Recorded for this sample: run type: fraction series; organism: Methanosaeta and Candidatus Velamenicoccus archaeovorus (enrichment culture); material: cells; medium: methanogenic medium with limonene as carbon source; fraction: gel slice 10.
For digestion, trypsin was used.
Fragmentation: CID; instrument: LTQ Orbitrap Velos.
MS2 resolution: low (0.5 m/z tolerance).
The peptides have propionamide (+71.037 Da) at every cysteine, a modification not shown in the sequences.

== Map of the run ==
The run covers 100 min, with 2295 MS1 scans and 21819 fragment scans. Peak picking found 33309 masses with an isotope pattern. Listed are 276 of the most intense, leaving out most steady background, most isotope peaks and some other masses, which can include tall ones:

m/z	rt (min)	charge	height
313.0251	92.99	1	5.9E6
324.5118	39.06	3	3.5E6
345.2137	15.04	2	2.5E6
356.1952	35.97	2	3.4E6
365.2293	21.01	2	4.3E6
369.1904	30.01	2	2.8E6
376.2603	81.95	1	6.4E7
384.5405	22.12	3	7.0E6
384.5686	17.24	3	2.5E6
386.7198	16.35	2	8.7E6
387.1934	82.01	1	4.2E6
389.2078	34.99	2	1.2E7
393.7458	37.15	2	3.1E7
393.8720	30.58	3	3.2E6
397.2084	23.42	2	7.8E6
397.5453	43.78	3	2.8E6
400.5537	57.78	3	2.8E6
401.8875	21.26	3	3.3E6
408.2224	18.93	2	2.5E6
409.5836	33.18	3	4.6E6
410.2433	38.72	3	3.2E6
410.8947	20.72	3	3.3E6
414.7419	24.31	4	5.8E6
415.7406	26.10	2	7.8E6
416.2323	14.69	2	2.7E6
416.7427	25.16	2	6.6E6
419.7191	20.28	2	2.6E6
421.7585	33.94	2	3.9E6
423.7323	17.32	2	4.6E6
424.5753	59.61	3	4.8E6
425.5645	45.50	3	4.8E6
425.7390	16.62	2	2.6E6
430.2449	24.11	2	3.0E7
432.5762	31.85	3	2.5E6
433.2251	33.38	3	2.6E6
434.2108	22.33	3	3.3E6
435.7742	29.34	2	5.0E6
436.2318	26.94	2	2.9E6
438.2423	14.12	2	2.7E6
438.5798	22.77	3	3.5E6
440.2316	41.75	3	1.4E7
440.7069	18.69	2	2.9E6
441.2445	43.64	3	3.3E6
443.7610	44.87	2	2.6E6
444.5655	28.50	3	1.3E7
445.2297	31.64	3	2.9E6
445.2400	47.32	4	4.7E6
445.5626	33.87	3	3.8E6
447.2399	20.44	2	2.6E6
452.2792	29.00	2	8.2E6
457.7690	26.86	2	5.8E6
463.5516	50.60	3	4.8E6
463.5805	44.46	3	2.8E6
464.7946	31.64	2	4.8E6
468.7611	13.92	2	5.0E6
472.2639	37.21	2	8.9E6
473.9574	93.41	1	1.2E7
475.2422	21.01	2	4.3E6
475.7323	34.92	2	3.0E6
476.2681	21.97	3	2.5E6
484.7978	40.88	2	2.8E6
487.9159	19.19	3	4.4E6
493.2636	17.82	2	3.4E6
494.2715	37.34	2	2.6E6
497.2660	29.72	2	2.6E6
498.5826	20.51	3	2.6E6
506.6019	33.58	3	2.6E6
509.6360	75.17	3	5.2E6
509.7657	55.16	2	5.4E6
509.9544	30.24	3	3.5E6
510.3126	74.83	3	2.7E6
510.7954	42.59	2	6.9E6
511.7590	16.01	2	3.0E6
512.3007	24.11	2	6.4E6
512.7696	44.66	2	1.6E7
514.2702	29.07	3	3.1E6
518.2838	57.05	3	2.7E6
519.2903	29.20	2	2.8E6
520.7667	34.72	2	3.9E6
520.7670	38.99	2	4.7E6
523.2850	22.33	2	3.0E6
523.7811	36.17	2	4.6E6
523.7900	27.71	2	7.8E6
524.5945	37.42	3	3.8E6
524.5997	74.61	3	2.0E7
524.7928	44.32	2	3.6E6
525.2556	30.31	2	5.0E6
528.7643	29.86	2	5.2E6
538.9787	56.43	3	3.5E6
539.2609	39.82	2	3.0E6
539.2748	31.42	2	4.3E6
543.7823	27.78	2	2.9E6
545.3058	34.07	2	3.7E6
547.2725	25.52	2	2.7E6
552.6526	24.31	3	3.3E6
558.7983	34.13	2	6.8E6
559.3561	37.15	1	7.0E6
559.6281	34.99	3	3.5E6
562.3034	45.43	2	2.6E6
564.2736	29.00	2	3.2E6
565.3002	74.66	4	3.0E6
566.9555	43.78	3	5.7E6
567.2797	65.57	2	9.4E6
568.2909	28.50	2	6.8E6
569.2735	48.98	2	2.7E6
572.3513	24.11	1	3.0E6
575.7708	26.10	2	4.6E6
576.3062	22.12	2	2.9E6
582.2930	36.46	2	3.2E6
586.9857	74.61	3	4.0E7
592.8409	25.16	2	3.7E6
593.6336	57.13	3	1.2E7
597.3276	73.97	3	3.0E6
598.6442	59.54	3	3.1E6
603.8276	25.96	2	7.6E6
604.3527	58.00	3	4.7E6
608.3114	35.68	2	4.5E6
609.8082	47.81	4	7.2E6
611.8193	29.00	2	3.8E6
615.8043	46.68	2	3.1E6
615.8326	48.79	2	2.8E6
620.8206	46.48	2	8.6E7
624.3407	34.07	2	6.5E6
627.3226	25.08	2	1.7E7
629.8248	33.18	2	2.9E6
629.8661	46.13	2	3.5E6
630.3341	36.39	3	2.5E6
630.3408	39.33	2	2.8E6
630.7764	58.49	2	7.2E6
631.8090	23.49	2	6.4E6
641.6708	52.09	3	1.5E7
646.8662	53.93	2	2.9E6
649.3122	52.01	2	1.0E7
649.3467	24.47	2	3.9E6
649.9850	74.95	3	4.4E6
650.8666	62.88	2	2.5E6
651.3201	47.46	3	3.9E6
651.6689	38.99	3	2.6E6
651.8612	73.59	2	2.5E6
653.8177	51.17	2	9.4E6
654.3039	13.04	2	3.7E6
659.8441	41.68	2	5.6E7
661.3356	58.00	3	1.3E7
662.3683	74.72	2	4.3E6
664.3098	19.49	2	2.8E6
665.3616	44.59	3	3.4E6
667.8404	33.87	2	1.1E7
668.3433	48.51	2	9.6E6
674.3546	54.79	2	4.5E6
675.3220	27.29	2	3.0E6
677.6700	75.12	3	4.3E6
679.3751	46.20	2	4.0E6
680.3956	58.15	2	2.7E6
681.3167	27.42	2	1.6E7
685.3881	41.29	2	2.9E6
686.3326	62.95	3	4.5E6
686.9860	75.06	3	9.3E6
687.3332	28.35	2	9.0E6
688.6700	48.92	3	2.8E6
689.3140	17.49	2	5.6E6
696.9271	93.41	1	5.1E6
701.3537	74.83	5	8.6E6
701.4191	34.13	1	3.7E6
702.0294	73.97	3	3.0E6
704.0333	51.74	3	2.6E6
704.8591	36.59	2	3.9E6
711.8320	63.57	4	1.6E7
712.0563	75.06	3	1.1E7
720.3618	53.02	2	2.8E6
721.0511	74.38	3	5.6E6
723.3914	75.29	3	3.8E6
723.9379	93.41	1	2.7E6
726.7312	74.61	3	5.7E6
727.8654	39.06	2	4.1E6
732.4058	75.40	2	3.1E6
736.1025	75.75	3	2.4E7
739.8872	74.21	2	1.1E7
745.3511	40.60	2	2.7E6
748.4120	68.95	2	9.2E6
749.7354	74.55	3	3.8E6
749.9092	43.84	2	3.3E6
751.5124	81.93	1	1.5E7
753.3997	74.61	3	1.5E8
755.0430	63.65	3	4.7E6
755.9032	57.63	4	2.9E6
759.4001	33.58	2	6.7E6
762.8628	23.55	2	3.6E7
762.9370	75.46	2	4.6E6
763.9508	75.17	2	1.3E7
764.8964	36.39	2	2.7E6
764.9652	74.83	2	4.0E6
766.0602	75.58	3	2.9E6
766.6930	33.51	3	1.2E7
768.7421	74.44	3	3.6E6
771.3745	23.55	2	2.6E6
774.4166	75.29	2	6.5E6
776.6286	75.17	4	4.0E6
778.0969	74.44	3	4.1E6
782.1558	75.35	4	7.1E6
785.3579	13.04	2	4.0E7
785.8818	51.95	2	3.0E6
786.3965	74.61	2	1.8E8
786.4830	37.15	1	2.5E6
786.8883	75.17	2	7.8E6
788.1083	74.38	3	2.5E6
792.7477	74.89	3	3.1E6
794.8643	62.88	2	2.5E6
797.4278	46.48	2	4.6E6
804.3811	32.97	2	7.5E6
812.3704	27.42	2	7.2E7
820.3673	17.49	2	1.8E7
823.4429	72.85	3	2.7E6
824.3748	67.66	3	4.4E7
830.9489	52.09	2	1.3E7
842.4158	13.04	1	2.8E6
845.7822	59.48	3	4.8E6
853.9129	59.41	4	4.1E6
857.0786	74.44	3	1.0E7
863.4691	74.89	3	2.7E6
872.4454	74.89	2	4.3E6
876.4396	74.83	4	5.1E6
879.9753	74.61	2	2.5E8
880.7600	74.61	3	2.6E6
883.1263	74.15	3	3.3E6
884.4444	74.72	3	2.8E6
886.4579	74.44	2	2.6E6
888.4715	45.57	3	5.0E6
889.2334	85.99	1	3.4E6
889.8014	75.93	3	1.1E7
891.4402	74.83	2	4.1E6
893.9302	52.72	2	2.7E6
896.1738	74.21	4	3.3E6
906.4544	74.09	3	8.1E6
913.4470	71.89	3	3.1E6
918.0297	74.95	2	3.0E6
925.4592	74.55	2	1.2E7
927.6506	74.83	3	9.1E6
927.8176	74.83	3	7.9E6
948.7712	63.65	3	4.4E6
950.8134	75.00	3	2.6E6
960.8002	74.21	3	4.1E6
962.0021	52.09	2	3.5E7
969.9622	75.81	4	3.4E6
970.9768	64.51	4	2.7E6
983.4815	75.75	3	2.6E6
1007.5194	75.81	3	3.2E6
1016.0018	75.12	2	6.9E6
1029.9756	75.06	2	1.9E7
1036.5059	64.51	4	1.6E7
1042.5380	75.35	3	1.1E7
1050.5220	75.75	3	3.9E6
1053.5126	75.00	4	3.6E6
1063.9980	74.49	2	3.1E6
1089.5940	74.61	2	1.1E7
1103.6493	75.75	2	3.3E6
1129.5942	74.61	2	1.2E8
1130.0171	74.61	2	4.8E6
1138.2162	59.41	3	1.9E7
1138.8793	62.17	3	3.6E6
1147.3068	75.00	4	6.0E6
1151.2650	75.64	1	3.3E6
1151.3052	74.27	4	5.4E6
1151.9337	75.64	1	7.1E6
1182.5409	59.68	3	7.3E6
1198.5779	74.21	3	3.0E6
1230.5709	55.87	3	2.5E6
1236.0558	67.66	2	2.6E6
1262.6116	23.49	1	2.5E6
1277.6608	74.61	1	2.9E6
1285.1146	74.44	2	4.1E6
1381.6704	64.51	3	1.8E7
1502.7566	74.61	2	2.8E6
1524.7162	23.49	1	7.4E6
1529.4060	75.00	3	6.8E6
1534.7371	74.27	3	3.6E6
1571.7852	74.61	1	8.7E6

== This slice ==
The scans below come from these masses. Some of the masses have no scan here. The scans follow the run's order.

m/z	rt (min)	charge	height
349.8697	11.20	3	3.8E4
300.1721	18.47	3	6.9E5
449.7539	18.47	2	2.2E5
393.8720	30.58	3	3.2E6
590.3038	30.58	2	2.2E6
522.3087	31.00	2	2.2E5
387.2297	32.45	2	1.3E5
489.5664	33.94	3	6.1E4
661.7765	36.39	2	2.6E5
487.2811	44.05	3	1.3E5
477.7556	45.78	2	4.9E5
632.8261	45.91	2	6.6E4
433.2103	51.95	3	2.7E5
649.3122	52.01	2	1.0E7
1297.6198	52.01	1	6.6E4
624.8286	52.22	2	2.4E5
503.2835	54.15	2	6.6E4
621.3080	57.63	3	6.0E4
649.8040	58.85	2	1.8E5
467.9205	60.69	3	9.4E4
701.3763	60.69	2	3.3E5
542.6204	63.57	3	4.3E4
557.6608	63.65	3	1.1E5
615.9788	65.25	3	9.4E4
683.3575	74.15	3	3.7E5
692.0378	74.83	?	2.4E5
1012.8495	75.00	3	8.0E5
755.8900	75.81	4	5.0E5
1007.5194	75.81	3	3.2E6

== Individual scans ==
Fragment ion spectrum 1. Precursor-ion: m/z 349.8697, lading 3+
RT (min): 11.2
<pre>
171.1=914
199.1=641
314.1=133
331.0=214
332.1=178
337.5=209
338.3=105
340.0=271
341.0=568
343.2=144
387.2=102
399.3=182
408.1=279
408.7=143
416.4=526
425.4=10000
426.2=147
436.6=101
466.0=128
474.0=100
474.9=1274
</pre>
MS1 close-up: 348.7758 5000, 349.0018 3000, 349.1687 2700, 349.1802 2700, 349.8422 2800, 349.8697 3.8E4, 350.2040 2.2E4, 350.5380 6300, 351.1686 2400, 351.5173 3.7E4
Annotated peaks: y7(2+) at 425.4; y8(2+) +V at 474.9; b2 +VV at 199.1; y7-H2O(2+) at 416.4; a2 at 171.1
Call: VVGTQPYKR (confidence 90%)

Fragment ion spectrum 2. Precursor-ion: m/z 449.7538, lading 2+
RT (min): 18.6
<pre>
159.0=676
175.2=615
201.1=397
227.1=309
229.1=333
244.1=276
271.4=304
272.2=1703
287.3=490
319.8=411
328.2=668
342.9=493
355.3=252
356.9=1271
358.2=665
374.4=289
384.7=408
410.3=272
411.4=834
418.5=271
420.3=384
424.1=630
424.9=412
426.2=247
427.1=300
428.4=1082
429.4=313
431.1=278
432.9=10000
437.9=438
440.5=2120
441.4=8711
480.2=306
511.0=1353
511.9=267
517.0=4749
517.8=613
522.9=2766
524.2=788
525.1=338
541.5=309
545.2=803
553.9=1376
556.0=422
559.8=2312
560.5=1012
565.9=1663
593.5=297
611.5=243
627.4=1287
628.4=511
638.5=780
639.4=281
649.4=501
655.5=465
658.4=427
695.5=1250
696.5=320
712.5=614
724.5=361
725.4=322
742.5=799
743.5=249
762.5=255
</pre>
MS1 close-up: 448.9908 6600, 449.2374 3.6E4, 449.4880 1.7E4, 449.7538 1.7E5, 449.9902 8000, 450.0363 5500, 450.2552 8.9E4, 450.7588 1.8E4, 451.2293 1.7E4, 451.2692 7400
Annotated peaks: y1 +R at 175.2; y2 +P at 272.2; y3 +R at 428.4; y4 +I at 541.5; y5 +N at 655.5; y6 +G at 712.5; y6(2+) at 356.9; b2 +WG at 244.1; b3 +N at 358.2; b5 +IR at 627.4; b6 +P at 724.5; y3-H2O at 410.3; y5-NH3 at 638.5; y6-NH3 at 695.5; y3+i at 429.4; b5+i at 628.4; y5-NH3+i at 639.4
Call: WGNIRPR (confidence 98%)

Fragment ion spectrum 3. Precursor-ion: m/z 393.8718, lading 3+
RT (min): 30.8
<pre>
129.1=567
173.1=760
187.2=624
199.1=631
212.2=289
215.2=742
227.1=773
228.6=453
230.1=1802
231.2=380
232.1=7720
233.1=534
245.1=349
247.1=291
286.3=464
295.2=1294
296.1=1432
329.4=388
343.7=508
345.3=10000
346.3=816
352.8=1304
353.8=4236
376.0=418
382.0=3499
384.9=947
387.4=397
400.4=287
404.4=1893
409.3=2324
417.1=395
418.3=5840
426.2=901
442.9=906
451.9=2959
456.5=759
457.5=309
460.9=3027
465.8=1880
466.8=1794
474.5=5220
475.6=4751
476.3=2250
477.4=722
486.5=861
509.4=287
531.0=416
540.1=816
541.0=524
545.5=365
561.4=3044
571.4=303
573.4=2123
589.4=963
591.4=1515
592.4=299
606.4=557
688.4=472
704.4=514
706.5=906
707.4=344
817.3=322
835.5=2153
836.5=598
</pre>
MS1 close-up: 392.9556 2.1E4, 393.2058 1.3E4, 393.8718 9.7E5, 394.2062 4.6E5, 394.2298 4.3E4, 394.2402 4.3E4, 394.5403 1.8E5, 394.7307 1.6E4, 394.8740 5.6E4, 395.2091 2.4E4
Annotated peaks: y2 +GR at 232.1; y3 +L at 345.3; y5 +DE at 589.4; y5(2+) at 295.2; y6 +D at 704.4; y6(2+) at 352.8; y7(2+) +F at 426.2; y9(2+) +KV at 540.1; b2 +TK at 230.1; b4 +VF at 476.3; b5 +D at 591.4; b5(2+) at 296.1; b6 +D at 706.5; b6(2+) at 353.8; b7 +E at 835.5; b7(2+) at 418.3; y2-NH3 at 215.2; y5-H2O at 571.4; b2-H2O at 212.2; b6-H2O at 688.4; b7-H2O(2+) at 409.3; b8-H2O(2+) at 465.8; b8(2+) or y4 at 474.5; b4+i at 477.4; b5+i at 592.4; b6+i at 707.4; b7+i at 836.5
Call: TKVFDDELGR (confidence 99%)

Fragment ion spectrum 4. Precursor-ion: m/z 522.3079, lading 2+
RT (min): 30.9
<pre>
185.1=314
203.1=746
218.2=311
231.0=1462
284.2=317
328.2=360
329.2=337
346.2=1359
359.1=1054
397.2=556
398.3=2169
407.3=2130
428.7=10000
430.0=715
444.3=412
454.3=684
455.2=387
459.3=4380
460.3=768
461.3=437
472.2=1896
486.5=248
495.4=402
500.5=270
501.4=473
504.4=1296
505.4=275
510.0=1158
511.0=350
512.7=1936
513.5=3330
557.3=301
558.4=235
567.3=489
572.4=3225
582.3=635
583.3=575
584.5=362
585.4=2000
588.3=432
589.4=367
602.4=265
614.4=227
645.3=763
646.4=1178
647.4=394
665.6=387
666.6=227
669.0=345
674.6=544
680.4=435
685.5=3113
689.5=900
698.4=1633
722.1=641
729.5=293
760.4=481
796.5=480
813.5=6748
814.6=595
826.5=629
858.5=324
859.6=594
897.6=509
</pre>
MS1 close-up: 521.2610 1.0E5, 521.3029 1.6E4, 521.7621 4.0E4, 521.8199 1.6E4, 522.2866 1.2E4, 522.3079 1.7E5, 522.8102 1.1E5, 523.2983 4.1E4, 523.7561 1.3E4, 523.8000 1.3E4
Annotated peaks: y2 +AK at 218.2; y3 +Q at 346.2; y4 +L at 459.3; y5 +I at 572.4; y6 +L at 685.5; y7 +Q at 813.5; y7(2+) at 407.3; b2 +TE at 231.0; b3 +Q at 359.1; b4 +L at 472.2; b5 +I at 585.4; b6 +L at 698.4; b7 +Q at 826.5; b8 +A at 897.6; y3-H2O at 328.2; y7-NH3 at 796.5; b4-H2O at 454.3; b5-H2O at 567.3; b6-H2O at 680.4; a2 at 203.1; a5 at 557.3; p-H2O(2+) at 513.5; y4+i at 460.3; y7+i at 814.6
Call: TEQLILQAK (confidence 99%)

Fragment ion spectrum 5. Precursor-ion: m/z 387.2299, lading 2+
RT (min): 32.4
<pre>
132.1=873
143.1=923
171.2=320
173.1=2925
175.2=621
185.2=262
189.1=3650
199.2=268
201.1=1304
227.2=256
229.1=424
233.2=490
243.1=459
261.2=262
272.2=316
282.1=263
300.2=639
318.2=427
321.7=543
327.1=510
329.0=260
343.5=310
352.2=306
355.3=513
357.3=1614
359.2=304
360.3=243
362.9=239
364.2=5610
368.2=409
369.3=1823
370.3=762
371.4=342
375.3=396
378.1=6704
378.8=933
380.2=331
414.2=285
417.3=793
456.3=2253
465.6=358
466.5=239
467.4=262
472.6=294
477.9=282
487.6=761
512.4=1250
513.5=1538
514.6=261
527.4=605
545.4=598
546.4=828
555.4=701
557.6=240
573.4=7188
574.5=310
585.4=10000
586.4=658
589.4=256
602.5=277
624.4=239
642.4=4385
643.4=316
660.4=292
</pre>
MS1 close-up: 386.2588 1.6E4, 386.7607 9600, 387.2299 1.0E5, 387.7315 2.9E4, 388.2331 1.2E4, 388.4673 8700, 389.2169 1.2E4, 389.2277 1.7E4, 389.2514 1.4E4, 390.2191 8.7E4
Annotated peaks: y1 +L at 132.1; y2 +G at 189.1; y3 +E at 318.2; y4 +V at 417.3; y5 +R at 573.4; b2 +SL at 201.1; b3 +R at 357.3; b4 +V at 456.3; b5 +E at 585.4; b6 +G at 642.4; y2-H2O at 171.2; y3-H2O at 300.2; y5-H2O at 555.4; b6-H2O at 624.4; a2 at 173.1; p-H2O(2+) at 378.1; y5+i at 574.5; b5+i at 586.4; b6+i at 643.4
Call: SLRVEGL (confidence 99%)

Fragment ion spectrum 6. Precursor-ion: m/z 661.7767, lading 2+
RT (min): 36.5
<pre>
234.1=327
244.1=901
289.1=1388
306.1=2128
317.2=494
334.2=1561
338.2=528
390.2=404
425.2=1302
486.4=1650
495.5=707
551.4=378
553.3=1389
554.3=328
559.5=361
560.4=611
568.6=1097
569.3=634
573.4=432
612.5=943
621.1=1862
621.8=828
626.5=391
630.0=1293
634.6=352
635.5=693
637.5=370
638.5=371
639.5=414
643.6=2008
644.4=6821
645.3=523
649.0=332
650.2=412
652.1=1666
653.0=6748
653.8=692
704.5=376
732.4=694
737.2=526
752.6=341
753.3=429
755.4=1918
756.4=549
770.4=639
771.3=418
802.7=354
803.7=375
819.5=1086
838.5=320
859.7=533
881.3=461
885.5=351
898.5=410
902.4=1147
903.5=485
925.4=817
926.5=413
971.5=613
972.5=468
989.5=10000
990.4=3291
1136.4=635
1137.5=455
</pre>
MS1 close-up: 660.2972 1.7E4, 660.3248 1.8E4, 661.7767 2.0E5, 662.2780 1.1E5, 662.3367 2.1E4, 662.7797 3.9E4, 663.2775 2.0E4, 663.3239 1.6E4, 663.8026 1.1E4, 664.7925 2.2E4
Annotated peaks: y2 +YR at 338.2; y3 +S at 425.2; y4 +Q at 553.3; y6 +SD at 755.4; y7 +M[Oxidation] at 902.4; y8 +S at 989.5; y9 +F at 1136.4; b2 +WF at 334.2; b6 at 770.4; b7 +Q at 898.5; y8-H2O at 971.5; y8-H2O(2+) at 486.4; b7-NH3 at 881.3; a2 at 306.1; p-H2O(2+) at 653.0; y4+i at 554.3; y6+i at 756.4; y7+i at 903.5; y8+i at 990.4; y9+i at 1137.5
Call: WFSM[Oxidation]SDQSYR (confidence 99%)

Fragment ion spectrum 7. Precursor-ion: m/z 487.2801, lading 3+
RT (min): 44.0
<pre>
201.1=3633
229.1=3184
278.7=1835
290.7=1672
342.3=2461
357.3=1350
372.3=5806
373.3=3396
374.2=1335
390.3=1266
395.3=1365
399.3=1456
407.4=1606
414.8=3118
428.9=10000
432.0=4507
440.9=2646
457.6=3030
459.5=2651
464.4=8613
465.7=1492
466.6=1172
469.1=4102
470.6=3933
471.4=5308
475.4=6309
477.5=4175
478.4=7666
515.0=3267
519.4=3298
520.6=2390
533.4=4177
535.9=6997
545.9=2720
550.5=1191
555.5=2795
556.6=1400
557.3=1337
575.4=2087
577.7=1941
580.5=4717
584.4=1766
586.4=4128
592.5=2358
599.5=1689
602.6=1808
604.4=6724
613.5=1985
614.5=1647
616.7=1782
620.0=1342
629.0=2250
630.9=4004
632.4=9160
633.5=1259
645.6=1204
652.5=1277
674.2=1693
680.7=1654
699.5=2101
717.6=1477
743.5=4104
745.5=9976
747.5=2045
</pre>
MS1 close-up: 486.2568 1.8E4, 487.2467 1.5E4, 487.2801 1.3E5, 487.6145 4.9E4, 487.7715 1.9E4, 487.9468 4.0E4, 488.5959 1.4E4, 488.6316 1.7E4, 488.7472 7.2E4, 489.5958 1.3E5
Annotated peaks: y5 at 533.4; y6 +A at 604.4; y7 +L at 717.6; y8(2+) +Y at 440.9; y12(2+) at 652.5; b5 at 580.5; b6 +Y at 743.5; b6(2+) at 372.3; b7(2+) +L at 428.9; b8(2+) +A at 464.4; b9(2+) +T at 515.0; b11(2+) +VE at 629.0; b10-H2O(2+) at 555.5; b11-H2O(2+) at 620.0
Call: RNPIVYLATVEGK (confidence 99%)

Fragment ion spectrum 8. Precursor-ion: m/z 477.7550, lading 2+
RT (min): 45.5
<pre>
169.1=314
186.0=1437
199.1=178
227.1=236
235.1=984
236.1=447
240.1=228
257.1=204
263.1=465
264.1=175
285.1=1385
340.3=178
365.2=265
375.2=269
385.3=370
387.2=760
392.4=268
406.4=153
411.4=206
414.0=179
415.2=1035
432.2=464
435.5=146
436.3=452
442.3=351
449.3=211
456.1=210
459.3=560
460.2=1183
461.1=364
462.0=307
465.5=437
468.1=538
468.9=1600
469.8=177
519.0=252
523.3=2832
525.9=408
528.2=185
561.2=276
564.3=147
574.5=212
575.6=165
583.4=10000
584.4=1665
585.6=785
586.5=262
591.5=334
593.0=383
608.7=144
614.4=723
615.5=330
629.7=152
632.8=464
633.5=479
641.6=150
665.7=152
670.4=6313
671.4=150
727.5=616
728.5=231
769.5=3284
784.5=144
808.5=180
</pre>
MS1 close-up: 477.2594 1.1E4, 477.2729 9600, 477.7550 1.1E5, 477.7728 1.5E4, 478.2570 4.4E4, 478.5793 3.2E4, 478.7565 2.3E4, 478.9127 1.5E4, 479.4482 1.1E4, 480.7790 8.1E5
Annotated peaks: y3 +FAK at 365.2; y4 +A at 436.3; y5 +S at 523.3; y6 +F at 670.4; y7 +V at 769.5; y7(2+) at 385.3; y8(2+) +N at 442.3; b2 +AN at 186.0; b3 +V at 285.1; b4 +F at 432.2; b2-NH3 at 169.1; b4-NH3 at 415.2; a3 at 257.1; p-H2O(2+) at 468.9; y6+i at 671.4
Call: ANVFSAFAK (confidence 99%)

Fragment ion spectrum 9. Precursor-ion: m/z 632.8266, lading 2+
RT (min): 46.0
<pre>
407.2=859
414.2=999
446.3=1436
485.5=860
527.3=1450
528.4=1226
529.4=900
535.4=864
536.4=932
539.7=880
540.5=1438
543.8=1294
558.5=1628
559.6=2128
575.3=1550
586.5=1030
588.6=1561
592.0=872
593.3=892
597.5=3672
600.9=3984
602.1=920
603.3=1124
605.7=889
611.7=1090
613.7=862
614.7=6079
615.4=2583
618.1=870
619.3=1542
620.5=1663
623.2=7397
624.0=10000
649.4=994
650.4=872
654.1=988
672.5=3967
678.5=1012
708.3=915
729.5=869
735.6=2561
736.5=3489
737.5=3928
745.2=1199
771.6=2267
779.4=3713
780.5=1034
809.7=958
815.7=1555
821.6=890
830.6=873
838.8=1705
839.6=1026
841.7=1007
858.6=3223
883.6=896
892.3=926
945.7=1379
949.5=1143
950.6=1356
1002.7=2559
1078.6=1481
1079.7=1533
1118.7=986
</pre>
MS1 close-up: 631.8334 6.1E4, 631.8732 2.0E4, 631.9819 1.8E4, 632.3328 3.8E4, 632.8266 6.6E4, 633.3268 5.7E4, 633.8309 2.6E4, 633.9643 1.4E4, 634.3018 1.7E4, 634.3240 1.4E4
Annotated peaks: y4 at 446.3; y6 +LL at 672.5; y7 +V at 771.6; y8 +S at 858.6; y9 +S at 945.7; y10 +G at 1002.7; b4 at 407.2; b6 +SV at 593.3; b11 at 1118.7; b6-H2O at 575.3; y5 or y11(2+) at 559.6; p-H2O(2+) at 624.0
Call: M[Oxidation]N[Deamidated]GSSVLLEAVK (confidence 99%)

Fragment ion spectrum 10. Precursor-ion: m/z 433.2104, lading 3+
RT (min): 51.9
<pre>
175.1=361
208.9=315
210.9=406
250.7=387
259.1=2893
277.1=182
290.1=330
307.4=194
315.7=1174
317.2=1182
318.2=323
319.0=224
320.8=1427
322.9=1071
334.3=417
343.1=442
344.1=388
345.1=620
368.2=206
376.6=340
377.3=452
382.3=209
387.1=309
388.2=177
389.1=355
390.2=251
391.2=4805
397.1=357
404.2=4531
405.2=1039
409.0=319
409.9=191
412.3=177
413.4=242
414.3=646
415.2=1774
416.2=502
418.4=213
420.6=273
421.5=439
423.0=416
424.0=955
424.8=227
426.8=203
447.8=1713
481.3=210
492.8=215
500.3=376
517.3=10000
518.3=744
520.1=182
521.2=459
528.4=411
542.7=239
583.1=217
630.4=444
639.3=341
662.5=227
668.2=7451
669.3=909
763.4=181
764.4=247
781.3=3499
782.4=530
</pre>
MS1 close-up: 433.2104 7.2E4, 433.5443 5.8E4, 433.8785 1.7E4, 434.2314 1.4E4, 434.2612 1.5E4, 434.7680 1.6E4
Annotated peaks: y1 +R at 175.1; y2 +D at 290.1; y3 +N at 404.2; y4 +L at 517.3; y4(2+) at 259.1; y5 +I at 630.4; y5(2+) at 315.7; y8(2+) +YDF at 528.4; b4 at 521.2; b5 +F at 668.2; b6 +I at 781.3; b6(2+) at 391.2; b7(2+) +L at 447.8; y3-NH3 at 387.1; y4-NH3 at 500.3; y3+i at 405.2; y4+i at 518.3; b5+i at 669.3; b6+i at 782.4
Call: NQYDFILNDR (confidence 99%)

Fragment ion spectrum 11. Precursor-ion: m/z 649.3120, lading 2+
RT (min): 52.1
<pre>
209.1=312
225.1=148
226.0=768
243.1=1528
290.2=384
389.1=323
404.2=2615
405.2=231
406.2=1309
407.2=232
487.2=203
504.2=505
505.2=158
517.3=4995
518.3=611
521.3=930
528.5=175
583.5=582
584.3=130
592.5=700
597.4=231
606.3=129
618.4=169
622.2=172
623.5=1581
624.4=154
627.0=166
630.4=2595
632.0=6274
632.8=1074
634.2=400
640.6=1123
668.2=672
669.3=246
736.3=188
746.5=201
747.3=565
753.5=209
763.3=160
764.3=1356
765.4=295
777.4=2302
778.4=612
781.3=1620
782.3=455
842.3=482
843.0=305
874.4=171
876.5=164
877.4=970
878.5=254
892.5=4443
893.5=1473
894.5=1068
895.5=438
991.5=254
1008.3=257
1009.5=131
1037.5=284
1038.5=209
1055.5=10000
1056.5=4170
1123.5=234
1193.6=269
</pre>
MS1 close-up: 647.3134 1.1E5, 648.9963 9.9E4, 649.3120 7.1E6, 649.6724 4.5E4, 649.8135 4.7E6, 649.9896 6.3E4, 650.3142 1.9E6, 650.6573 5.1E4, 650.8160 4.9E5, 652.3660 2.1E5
Same neutral mass as scan 10, in a different charge state and at about the same time. Recurring here: scan 10's b4, b5, b6, y2, y3, y4 and y5.
Annotated peaks: y2 +DR at 290.2; y3 +N at 404.2; y4 +L at 517.3; y5 +I at 630.4; y6 +F at 777.4; y7 +D at 892.5; y8 +Y at 1055.5; y9(2+) +Q at 592.5; b2 +NQ at 243.1; b3 +Y at 406.2; b4 +D at 521.3; b5 +F at 668.2; b6 +I at 781.3; b7 +L at 894.5; b8 +N at 1008.3; b9 +D at 1123.5; y7-H2O at 874.4; y8-H2O at 1037.5; b2-H2O at 225.1; b2-NH3 at 226.0; b3-NH3 at 389.1; b4-NH3 at 504.2; b6-NH3 at 764.3; b7-H2O at 876.5; b7-NH3 at 877.4; b8-NH3 at 991.5; p-H2O(2+) at 640.6; y3+i at 405.2; b3+i at 407.2; b4-NH3+i at 505.2; y4+i at 518.3; b5+i at 669.3; b6-NH3+i at 765.4; y6+i at 778.4; b6+i at 782.3; b7-NH3+i at 878.5; y7+i at 893.5; b7+i at 895.5; b8+i at 1009.5; y8+i at 1056.5
Call: NQYDFILNDR (confidence 99%)

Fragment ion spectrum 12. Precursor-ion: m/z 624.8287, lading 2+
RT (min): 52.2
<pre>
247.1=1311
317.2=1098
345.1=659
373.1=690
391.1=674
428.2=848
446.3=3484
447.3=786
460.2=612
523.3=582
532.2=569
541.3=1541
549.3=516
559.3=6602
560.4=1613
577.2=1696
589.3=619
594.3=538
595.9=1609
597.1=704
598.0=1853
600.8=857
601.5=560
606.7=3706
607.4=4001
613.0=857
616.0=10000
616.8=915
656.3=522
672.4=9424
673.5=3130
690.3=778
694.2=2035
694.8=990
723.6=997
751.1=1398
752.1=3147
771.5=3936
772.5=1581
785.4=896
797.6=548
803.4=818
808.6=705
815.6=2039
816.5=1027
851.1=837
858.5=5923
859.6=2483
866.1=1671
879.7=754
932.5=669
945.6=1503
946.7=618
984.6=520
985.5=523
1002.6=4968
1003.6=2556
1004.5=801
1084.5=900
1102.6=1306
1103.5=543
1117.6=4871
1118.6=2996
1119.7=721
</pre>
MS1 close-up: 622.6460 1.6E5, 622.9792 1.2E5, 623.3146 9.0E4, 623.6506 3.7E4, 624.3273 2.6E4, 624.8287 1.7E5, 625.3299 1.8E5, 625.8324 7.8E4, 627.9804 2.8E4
Relative to scan 9, the neutral mass is about 16.00 Da lighter. Recurring here: scan 9's y4, y6, y7, y8, y9 and y10. Moved by the same mass: scan 9's b4 to 391.1, b6 to 577.2, b11 to 1102.6.
Annotated peaks: y3 +AVK at 317.2; y4 +E at 446.3; y5 +L at 559.3; y6 +L at 672.4; y7 +V at 771.5; y8 +S at 858.5; y9 +S at 945.6; y10 +G at 1002.6; y11 +N[Deamidated] at 1117.6; b2 +MN[Deamidated] at 247.1; b4 +GS at 391.1; b6 +SV at 577.2; b7 +L at 690.3; b8 +L at 803.4; b9 +E at 932.5; b11 +AV at 1102.6; y4-H2O at 428.2; y5-H2O at 541.3; y10-H2O at 984.6; b4-H2O at 373.1; b5-H2O at 460.2; b8-H2O at 785.4; b11-H2O at 1084.5; a6 at 549.3; p-H2O(2+) at 616.0; y4+i at 447.3; y5+i at 560.4; y6+i at 673.5; y7+i at 772.5; y8+i at 859.6; y9+i at 946.7; y10+i at 1003.6; b11+i at 1103.5; y11+i at 1118.6
Call: MN[Deamidated]GSSVLLEAVK (confidence 98%)

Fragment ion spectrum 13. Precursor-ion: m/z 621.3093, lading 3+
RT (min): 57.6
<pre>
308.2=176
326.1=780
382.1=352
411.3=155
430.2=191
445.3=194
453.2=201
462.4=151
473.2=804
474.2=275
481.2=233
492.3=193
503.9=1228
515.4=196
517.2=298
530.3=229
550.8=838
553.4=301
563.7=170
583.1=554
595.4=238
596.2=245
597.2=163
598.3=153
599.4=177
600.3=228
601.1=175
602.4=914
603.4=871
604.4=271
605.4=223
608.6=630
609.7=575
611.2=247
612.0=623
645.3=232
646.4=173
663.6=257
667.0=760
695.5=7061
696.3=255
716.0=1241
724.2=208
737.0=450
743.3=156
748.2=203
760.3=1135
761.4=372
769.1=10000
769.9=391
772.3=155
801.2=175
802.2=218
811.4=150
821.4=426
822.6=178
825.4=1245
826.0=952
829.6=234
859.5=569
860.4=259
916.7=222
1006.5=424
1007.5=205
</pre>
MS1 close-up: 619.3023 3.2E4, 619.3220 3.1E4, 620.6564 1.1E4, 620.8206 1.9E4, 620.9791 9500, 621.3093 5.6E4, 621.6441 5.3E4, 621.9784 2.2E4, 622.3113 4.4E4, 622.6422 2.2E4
Annotated peaks: y5 at 595.4; y7 +PE at 821.4; y9(2+) +FH at 553.4; y11(2+) +VQ at 667.0; y12(2+) +G at 695.5; y13(2+) +F at 769.1; y14(2+) +I at 825.4; y14(3+) at 550.8; b3 +DPI at 326.1; b4 +F at 473.2; b5 +G at 530.3; y13-NH3(2+) or y13-H2O(2+) at 760.3; b4+i at 474.2; y7+i at 822.6
Call: DPIFGVQFHPESIM[Oxidation]TK (confidence 99%)

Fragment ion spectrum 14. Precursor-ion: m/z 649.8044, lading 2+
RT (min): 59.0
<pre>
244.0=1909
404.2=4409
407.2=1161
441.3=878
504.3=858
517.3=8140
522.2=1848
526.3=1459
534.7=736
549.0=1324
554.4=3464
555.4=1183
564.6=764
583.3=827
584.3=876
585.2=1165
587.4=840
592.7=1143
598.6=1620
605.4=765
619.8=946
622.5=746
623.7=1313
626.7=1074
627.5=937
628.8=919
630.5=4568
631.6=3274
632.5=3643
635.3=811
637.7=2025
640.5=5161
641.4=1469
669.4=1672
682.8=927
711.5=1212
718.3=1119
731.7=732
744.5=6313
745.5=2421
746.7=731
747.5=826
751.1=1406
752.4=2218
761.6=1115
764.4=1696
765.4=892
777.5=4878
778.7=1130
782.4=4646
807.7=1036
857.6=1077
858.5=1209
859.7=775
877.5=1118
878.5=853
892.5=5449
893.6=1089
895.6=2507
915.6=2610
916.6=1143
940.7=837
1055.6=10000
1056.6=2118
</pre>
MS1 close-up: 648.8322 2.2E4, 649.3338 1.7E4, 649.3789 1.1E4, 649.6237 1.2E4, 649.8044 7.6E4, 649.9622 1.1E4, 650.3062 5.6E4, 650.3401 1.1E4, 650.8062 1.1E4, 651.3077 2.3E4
Against scan 11, the neutral mass is about 0.98 Da heavier. The peaks in common include that scan's y3, y4, y5, y6, y7 and y8.
Annotated peaks: y3 +NDR at 404.2; y4 +L at 517.3; y5 +I at 630.5; y6 +F at 777.5; y7 +D at 892.5; y8 +Y at 1055.6; b2 +N[Deamidated]Q at 244.0; b3 +Y at 407.2; b4 +D at 522.2; b5 +F at 669.4; b6 +I at 782.4; b7 +L at 895.6; b4-H2O at 504.3; b6-H2O at 764.4; b7-H2O at 877.5; p-H2O(2+) at 640.5; y6+i at 778.7; y7+i at 893.6; y8+i at 1056.6
Call: N[Deamidated]QYDFILNDR (confidence 65%); NQ[Deamidated]YDFILNDR (confidence 30%)

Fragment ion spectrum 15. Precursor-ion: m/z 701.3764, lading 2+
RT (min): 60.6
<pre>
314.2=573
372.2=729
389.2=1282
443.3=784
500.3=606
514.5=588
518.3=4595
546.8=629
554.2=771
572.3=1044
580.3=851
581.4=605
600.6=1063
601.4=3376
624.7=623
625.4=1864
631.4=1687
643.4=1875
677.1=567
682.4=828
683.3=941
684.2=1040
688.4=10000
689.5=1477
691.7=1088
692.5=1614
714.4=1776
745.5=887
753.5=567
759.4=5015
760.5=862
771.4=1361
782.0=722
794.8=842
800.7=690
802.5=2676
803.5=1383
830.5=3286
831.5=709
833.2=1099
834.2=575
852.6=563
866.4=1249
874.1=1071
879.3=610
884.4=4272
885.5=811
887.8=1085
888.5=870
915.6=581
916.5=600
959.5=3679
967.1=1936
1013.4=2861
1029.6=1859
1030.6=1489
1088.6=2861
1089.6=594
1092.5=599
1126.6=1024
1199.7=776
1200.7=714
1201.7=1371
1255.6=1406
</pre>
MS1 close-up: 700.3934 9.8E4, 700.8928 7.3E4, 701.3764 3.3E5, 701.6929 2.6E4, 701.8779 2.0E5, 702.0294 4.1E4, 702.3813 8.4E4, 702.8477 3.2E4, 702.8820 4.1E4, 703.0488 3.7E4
Annotated peaks: y3 +IEK at 389.2; y4 +E at 518.3; y5 +L at 631.4; y6 +G at 688.4; y7 +A at 759.4; y8 +A at 830.5; y9 +E at 959.5; y10 +E at 1088.6; y11 +L at 1201.7; y11(2+) at 601.4; b3 +SLL at 314.2; b4 +E at 443.3; b5 +E at 572.3; b6 +A at 643.4; b7 +A at 714.4; b8 +G at 771.4; b9 +L at 884.4; b10 +E at 1013.4; b11 +I at 1126.6; b12 +E at 1255.6; y3-NH3 at 372.2; y4-H2O at 500.3; b5-H2O at 554.2; b6-H2O at 625.4; b8-H2O at 753.5; b9-H2O at 866.4; p-H2O(2+) at 692.5; y6+i at 689.5; y7+i at 760.5; y8+i at 831.5; b9+i at 885.5; y10+i at 1089.6
Call: SLLEEAAGLEIEK (confidence 99%)

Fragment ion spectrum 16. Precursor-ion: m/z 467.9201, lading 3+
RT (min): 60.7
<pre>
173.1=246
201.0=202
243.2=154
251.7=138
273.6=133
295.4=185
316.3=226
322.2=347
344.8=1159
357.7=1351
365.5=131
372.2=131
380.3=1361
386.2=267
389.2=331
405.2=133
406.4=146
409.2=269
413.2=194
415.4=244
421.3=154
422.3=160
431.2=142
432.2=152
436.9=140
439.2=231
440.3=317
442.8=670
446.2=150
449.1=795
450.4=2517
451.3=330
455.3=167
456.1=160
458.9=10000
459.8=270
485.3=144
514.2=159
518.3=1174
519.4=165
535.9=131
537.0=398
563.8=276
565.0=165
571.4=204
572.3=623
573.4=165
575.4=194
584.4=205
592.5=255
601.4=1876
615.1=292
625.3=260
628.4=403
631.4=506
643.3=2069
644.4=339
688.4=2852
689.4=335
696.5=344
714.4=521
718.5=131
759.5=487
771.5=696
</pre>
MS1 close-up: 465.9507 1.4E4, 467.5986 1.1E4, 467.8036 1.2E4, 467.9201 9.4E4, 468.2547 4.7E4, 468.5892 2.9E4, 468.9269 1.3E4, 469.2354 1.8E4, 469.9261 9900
The same neutral mass as scan 15, at another charge and at about the same time. The peaks in common include that scan's b7, b8, y3, y4, y5, y6, y7 and y11(2+).
Annotated peaks: y3 +IEK at 389.2; y4 +E at 518.3; y5 +L at 631.4; y5(2+) at 316.3; y6 +G at 688.4; y6(2+) at 344.8; y7 +A at 759.5; y7(2+) at 380.3; y11(2+) at 601.4; b5 at 572.3; b6 +A at 643.3; b6(2+) at 322.2; b7 +A at 714.4; b7(2+) at 357.7; b8 +G at 771.5; b8(2+) at 386.2; b9(2+) +L at 442.8; b11(2+) +EI at 563.8; b12(2+) +E at 628.4; b6-H2O at 625.3; a2 at 173.1; y4+i at 519.4; b5+i at 573.4; b6+i at 644.4; y6+i at 689.4
Call: SLLEEAAGLEIEK (confidence 99%)

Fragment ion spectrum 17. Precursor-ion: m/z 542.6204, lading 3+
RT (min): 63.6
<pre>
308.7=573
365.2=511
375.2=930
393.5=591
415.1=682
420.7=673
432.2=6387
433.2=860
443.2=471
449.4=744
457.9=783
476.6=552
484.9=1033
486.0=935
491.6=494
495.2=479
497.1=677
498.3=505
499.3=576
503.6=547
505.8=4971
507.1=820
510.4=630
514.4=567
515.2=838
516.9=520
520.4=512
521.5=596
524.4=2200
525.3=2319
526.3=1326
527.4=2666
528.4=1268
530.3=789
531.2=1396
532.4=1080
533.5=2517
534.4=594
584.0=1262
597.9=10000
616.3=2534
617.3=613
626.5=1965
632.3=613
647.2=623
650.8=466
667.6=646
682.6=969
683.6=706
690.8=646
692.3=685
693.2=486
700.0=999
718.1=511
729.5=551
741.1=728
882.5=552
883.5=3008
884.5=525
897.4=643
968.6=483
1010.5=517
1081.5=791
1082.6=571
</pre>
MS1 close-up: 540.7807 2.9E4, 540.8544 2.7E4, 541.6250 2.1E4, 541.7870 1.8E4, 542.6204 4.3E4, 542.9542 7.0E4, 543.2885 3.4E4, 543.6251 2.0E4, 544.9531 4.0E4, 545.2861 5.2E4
Annotated peaks: y3 +NNK at 375.2; y4 +G at 432.2; y6 +AI at 616.3; y7 +L at 729.5; y7(2+) at 365.2; b7 at 897.4; b8 +L at 1010.5; b8(2+) at 505.8; b9 +A at 1081.5; b10(2+) +I at 597.9; b11(2+) +G at 626.5; y4-NH3 at 415.1; y4+i at 433.2; y6+i at 617.3; b9+i at 1082.6
Call: YRFEMLGLAIGNNK (confidence 99%)

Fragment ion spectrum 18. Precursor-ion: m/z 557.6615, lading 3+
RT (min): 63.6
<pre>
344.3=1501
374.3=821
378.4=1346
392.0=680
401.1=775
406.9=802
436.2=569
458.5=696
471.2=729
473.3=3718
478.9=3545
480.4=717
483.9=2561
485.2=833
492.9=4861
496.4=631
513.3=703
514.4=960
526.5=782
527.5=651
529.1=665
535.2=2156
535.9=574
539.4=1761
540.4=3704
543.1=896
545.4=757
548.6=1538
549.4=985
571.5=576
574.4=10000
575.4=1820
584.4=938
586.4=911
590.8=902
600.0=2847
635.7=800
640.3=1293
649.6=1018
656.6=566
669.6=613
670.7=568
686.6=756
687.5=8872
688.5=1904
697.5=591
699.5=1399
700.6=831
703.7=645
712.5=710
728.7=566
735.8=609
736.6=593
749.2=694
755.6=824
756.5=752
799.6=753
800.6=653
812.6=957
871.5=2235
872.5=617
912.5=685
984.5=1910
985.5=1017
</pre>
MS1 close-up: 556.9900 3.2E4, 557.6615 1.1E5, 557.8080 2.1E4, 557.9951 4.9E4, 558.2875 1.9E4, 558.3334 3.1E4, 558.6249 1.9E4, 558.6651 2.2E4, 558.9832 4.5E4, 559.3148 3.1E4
Annotated peaks: y3 +NIK at 374.3; y4 +V at 473.3; y5 +T at 574.4; y6 +I at 687.5; y6(2+) at 344.3; y8(2+) +DI at 458.5; b5 at 485.2; b6 +T at 586.4; b7 +I at 699.5; b9 +GD at 871.5; b10 +I at 984.5; b10(2+) at 492.9; b12(2+) +IT at 600.0; b13(2+) +V at 649.6; b10-H2O(2+) at 483.9; b11-H2O(2+) at 540.4; b12-H2O(2+) at 590.8; y5+i at 575.4; y6+i at 688.5; b7+i at 700.6; b9+i at 872.5; b10+i at 985.5
Call: GKLDATIGDIITVNIK (confidence 99%)

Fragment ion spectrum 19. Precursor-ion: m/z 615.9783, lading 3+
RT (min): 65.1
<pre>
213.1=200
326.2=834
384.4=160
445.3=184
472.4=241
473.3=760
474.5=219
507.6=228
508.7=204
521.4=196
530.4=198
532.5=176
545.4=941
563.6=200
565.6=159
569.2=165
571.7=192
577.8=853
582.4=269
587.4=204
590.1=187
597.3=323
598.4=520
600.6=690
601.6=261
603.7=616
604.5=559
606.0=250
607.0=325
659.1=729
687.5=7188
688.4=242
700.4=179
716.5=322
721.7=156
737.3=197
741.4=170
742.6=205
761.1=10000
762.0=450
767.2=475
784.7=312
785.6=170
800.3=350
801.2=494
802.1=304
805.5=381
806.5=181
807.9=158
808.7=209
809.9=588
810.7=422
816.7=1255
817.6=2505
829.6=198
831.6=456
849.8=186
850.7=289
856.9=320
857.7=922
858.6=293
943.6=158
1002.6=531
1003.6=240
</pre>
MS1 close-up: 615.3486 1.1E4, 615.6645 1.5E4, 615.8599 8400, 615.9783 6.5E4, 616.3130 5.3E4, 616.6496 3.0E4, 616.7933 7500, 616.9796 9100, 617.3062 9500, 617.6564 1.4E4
Relative to scan 13, the neutral mass is about 15.99 Da lighter. Shared peaks include that scan's b3 and b4. Moved by the same mass, divided by the ion's charge: that scan's y7 to 805.5, y9(2+) to 545.4, y11(2+) to 659.1, y12(2+) to 687.5, y13(2+) to 761.1.
Annotated peaks: y7 at 805.5; y9(2+) +FH at 545.4; y11(2+) +VQ at 659.1; y12(2+) +G at 687.5; y13(2+) +F at 761.1; y14(2+) +I at 817.6; y15(3+) +P at 577.8; b3 +DPI at 326.2; b4 +F at 473.3; b15(2+) at 850.7; b4+i at 474.5; y7+i at 806.5
Call: DPIFGVQFHPESIMTK (confidence 99%)

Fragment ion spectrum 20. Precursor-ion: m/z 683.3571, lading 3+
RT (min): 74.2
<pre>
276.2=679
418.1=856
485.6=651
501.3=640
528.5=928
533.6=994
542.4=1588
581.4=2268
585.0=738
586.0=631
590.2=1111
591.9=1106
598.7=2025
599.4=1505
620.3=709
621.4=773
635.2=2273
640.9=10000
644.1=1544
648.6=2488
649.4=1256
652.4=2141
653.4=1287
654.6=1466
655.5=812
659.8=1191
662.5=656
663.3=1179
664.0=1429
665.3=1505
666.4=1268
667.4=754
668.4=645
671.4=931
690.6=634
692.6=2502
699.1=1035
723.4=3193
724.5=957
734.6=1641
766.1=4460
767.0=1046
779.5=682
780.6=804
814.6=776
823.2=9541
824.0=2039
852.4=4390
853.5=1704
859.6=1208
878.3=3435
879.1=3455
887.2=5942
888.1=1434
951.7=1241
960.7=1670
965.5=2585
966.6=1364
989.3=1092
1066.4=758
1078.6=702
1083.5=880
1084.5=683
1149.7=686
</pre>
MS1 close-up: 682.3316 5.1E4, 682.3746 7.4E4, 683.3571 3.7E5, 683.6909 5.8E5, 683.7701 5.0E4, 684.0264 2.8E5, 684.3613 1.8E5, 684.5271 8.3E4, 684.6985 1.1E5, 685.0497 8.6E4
Annotated peaks: y5 at 581.4; y6 +A at 652.4; y7 +A at 723.4; y8 +E at 852.4; y9 +I at 965.5; y10 +L at 1078.6; y11 +A at 1149.7; y12(2+) +H at 644.1; y13(2+) +P at 692.6; y14(2+) +F at 766.1; y15(2+) +N at 823.2; y16(2+) +Q at 887.2; y16(3+) at 591.9; y17(2+) +F at 960.7; y17(3+) at 640.9; y18(2+) +G at 989.3; b3 +AGF at 276.2; b6 +QNF at 665.3; b10 at 1083.5; b10(2+) at 542.4; b11(2+) +I at 598.7; b12(2+) +E at 663.3; b13(2+) +A at 699.1; b14(2+) +A at 734.6; b5-NH3 at 501.3; b12-H2O(2+) at 654.6; b18(2+) or y17-H2O(2+) at 951.7; y7+i at 724.5; y8+i at 853.5; y9+i at 966.6; b10+i at 1084.5
Call: AGFQNFPHALIEAAYTLGK (confidence 99%)

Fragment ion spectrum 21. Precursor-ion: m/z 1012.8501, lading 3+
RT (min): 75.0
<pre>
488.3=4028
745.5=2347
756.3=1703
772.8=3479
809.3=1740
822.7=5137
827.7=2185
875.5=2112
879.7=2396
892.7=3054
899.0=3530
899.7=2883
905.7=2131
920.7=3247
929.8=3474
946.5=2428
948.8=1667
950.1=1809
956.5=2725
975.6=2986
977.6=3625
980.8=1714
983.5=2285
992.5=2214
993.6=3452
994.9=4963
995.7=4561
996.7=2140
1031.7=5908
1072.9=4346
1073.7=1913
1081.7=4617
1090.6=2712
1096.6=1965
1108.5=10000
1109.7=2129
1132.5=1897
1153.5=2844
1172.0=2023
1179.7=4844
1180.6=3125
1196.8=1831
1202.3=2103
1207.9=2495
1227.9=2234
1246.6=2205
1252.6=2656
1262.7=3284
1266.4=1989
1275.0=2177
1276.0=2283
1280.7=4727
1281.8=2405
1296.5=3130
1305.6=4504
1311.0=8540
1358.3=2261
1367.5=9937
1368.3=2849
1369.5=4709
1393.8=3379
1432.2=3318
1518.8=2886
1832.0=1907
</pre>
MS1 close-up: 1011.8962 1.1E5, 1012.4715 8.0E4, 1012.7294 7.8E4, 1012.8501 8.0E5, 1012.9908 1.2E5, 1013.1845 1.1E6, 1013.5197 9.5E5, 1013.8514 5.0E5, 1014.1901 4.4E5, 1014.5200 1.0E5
Annotated peaks: y4 at 488.3; y6 +EQ at 745.5; y7 +M[Oxidation] at 892.7; y8 +T at 993.6; y9 +D at 1108.5; y10 +A at 1179.7; y11 +T at 1280.7; y12 +I at 1393.8; y16(2+) at 905.7; y20(2+) at 1081.7; y21(2+) +T at 1132.5; y24(2+) +SMQ at 1305.6; b11 at 1031.7; b13 +PV at 1227.9; b16(2+) +IFG at 772.8; b17(2+) +V at 822.7; b19(2+) +IT at 929.8; b26(2+) at 1311.0; b27(2+) +I at 1367.5; b28(2+) +E at 1432.2; y8-H2O at 975.6; y9-H2O at 1090.6; y11-H2O at 1262.7; b19-H2O(2+) at 920.7; b24-H2O(2+) at 1202.3; b25-H2O(2+) at 1266.4; b27-H2O(2+) at 1358.3; b9 or y7-NH3 at 875.5; y9+i at 1109.7; y10+i at 1180.6; y11+i at 1281.8
Call: GIASVSMQTGVPVIFGVITADTM[Oxidation]EQAIER (confidence 90%)

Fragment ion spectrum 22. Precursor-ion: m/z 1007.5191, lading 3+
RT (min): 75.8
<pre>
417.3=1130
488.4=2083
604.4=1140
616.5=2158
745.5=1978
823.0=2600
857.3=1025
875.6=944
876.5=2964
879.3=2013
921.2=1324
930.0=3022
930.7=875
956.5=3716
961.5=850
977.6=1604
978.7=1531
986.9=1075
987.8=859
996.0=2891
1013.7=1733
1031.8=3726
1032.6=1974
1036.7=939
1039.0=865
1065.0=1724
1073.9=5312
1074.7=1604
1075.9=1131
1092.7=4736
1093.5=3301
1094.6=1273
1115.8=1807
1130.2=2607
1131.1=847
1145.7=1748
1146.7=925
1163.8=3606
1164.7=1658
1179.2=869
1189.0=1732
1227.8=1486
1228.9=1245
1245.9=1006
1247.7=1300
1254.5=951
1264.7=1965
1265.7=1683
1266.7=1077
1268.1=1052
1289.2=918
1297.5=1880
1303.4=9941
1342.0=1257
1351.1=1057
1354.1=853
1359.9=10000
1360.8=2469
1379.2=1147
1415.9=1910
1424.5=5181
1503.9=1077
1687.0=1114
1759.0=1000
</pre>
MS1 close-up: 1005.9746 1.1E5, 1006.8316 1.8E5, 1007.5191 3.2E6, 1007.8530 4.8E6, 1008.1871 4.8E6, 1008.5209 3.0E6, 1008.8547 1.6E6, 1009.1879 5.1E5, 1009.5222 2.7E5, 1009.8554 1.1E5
Compared with scan 21, the neutral mass is about 15.99 Da lighter. The peaks in common include scan 21's b11, b13, b19(2+), y4 and y6. Shifted by that mass: scan 21's y7 to 876.5, y8 to 977.6, y9 to 1092.7, y10 to 1163.8, y11 to 1264.7.
Annotated peaks: y3 +IER at 417.3; y4 +A at 488.4; y5 +Q at 616.5; y6 +E at 745.5; y7 +M at 876.5; y8 +T at 977.6; y9 +D at 1092.7; y10 +A at 1163.8; y11 +T at 1264.7; y20(2+) at 1073.9; y24(2+) at 1297.5; b9 at 875.6; b11 +GV at 1031.8; b13 +PV at 1227.8; b18(2+) at 879.3; b19(2+) +T at 930.0; y10-H2O at 1145.7; y11-NH3 at 1247.7; b20-H2O(2+) at 956.5; b21-H2O(2+) or b11-H2O at 1013.7; y9+i at 1093.5; y10-H2O+i at 1146.7; y10+i at 1164.7; b13+i at 1228.9; y11+i at 1265.7
Call: GIASVSMQTGVPVIFGVITADTMEQAIER (confidence 90%)

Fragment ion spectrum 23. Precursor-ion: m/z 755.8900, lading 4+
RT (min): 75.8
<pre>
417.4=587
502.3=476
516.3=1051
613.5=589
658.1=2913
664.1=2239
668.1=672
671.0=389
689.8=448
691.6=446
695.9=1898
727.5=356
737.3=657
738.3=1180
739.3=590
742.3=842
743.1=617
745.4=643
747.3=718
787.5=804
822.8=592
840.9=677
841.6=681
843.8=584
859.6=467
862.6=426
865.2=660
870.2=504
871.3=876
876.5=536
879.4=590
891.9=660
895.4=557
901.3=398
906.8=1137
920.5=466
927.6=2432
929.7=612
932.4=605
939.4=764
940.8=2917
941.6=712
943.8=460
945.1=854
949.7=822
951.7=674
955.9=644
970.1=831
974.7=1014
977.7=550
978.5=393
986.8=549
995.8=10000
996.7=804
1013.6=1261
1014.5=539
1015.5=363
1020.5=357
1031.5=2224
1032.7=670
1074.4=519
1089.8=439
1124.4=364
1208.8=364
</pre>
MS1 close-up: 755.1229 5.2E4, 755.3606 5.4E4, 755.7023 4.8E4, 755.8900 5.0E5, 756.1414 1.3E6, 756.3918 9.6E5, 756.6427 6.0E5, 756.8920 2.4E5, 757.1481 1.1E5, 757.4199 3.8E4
Same neutral mass as scan 22, at another charge and at about the same time. The peaks in common include that scan's b11, y3, y6 and y7.
Annotated peaks: y3 +IER at 417.4; y6 +EQA at 745.4; y7 +M at 876.5; y15(2+) at 840.9; y18(2+) +PVI at 995.8; b10 at 932.4; b11 +V at 1031.5; b11(2+) at 516.3; b11-H2O or b21-H2O(2+) at 1013.6; b11+i at 1032.7
Call: GIASVSMQTGVPVIFGVITADTMEQAIER (confidence 90%)

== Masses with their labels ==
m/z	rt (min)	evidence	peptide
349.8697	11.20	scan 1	VVGTQPYKR
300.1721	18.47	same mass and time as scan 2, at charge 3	WGNIRPR
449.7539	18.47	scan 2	WGNIRPR
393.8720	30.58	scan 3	TKVFDDELGR
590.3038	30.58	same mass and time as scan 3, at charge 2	TKVFDDELGR
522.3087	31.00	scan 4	TEQLILQAK
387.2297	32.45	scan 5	SLRVEGL
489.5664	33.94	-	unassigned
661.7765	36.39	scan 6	WFSM[Oxidation]SDQSYR
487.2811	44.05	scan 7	RNPIVYLATVEGK
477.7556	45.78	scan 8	ANVFSAFAK
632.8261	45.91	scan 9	M[Oxidation]N[Deamidated]GSSVLLEAVK
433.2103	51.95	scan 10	NQYDFILNDR
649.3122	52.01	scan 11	NQYDFILNDR
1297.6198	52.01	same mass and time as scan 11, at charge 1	NQYDFILNDR
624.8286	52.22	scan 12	MN[Deamidated]GSSVLLEAVK
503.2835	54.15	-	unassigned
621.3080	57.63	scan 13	DPIFGVQFHPESIM[Oxidation]TK
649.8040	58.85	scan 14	N[Deamidated]QYDFILNDR (site uncertain)
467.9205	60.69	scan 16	SLLEEAAGLEIEK
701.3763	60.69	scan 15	SLLEEAAGLEIEK
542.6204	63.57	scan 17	YRFEMLGLAIGNNK
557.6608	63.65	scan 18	GKLDATIGDIITVNIK
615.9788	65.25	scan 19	DPIFGVQFHPESIMTK
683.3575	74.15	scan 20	AGFQNFPHALIEAAYTLGK
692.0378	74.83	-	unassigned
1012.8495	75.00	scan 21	GIASVSMQTGVPVIFGVITADTM[Oxidation]EQAIER
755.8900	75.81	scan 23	GIASVSMQTGVPVIFGVITADTMEQAIER
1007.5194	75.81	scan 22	GIASVSMQTGVPVIFGVITADTMEQAIER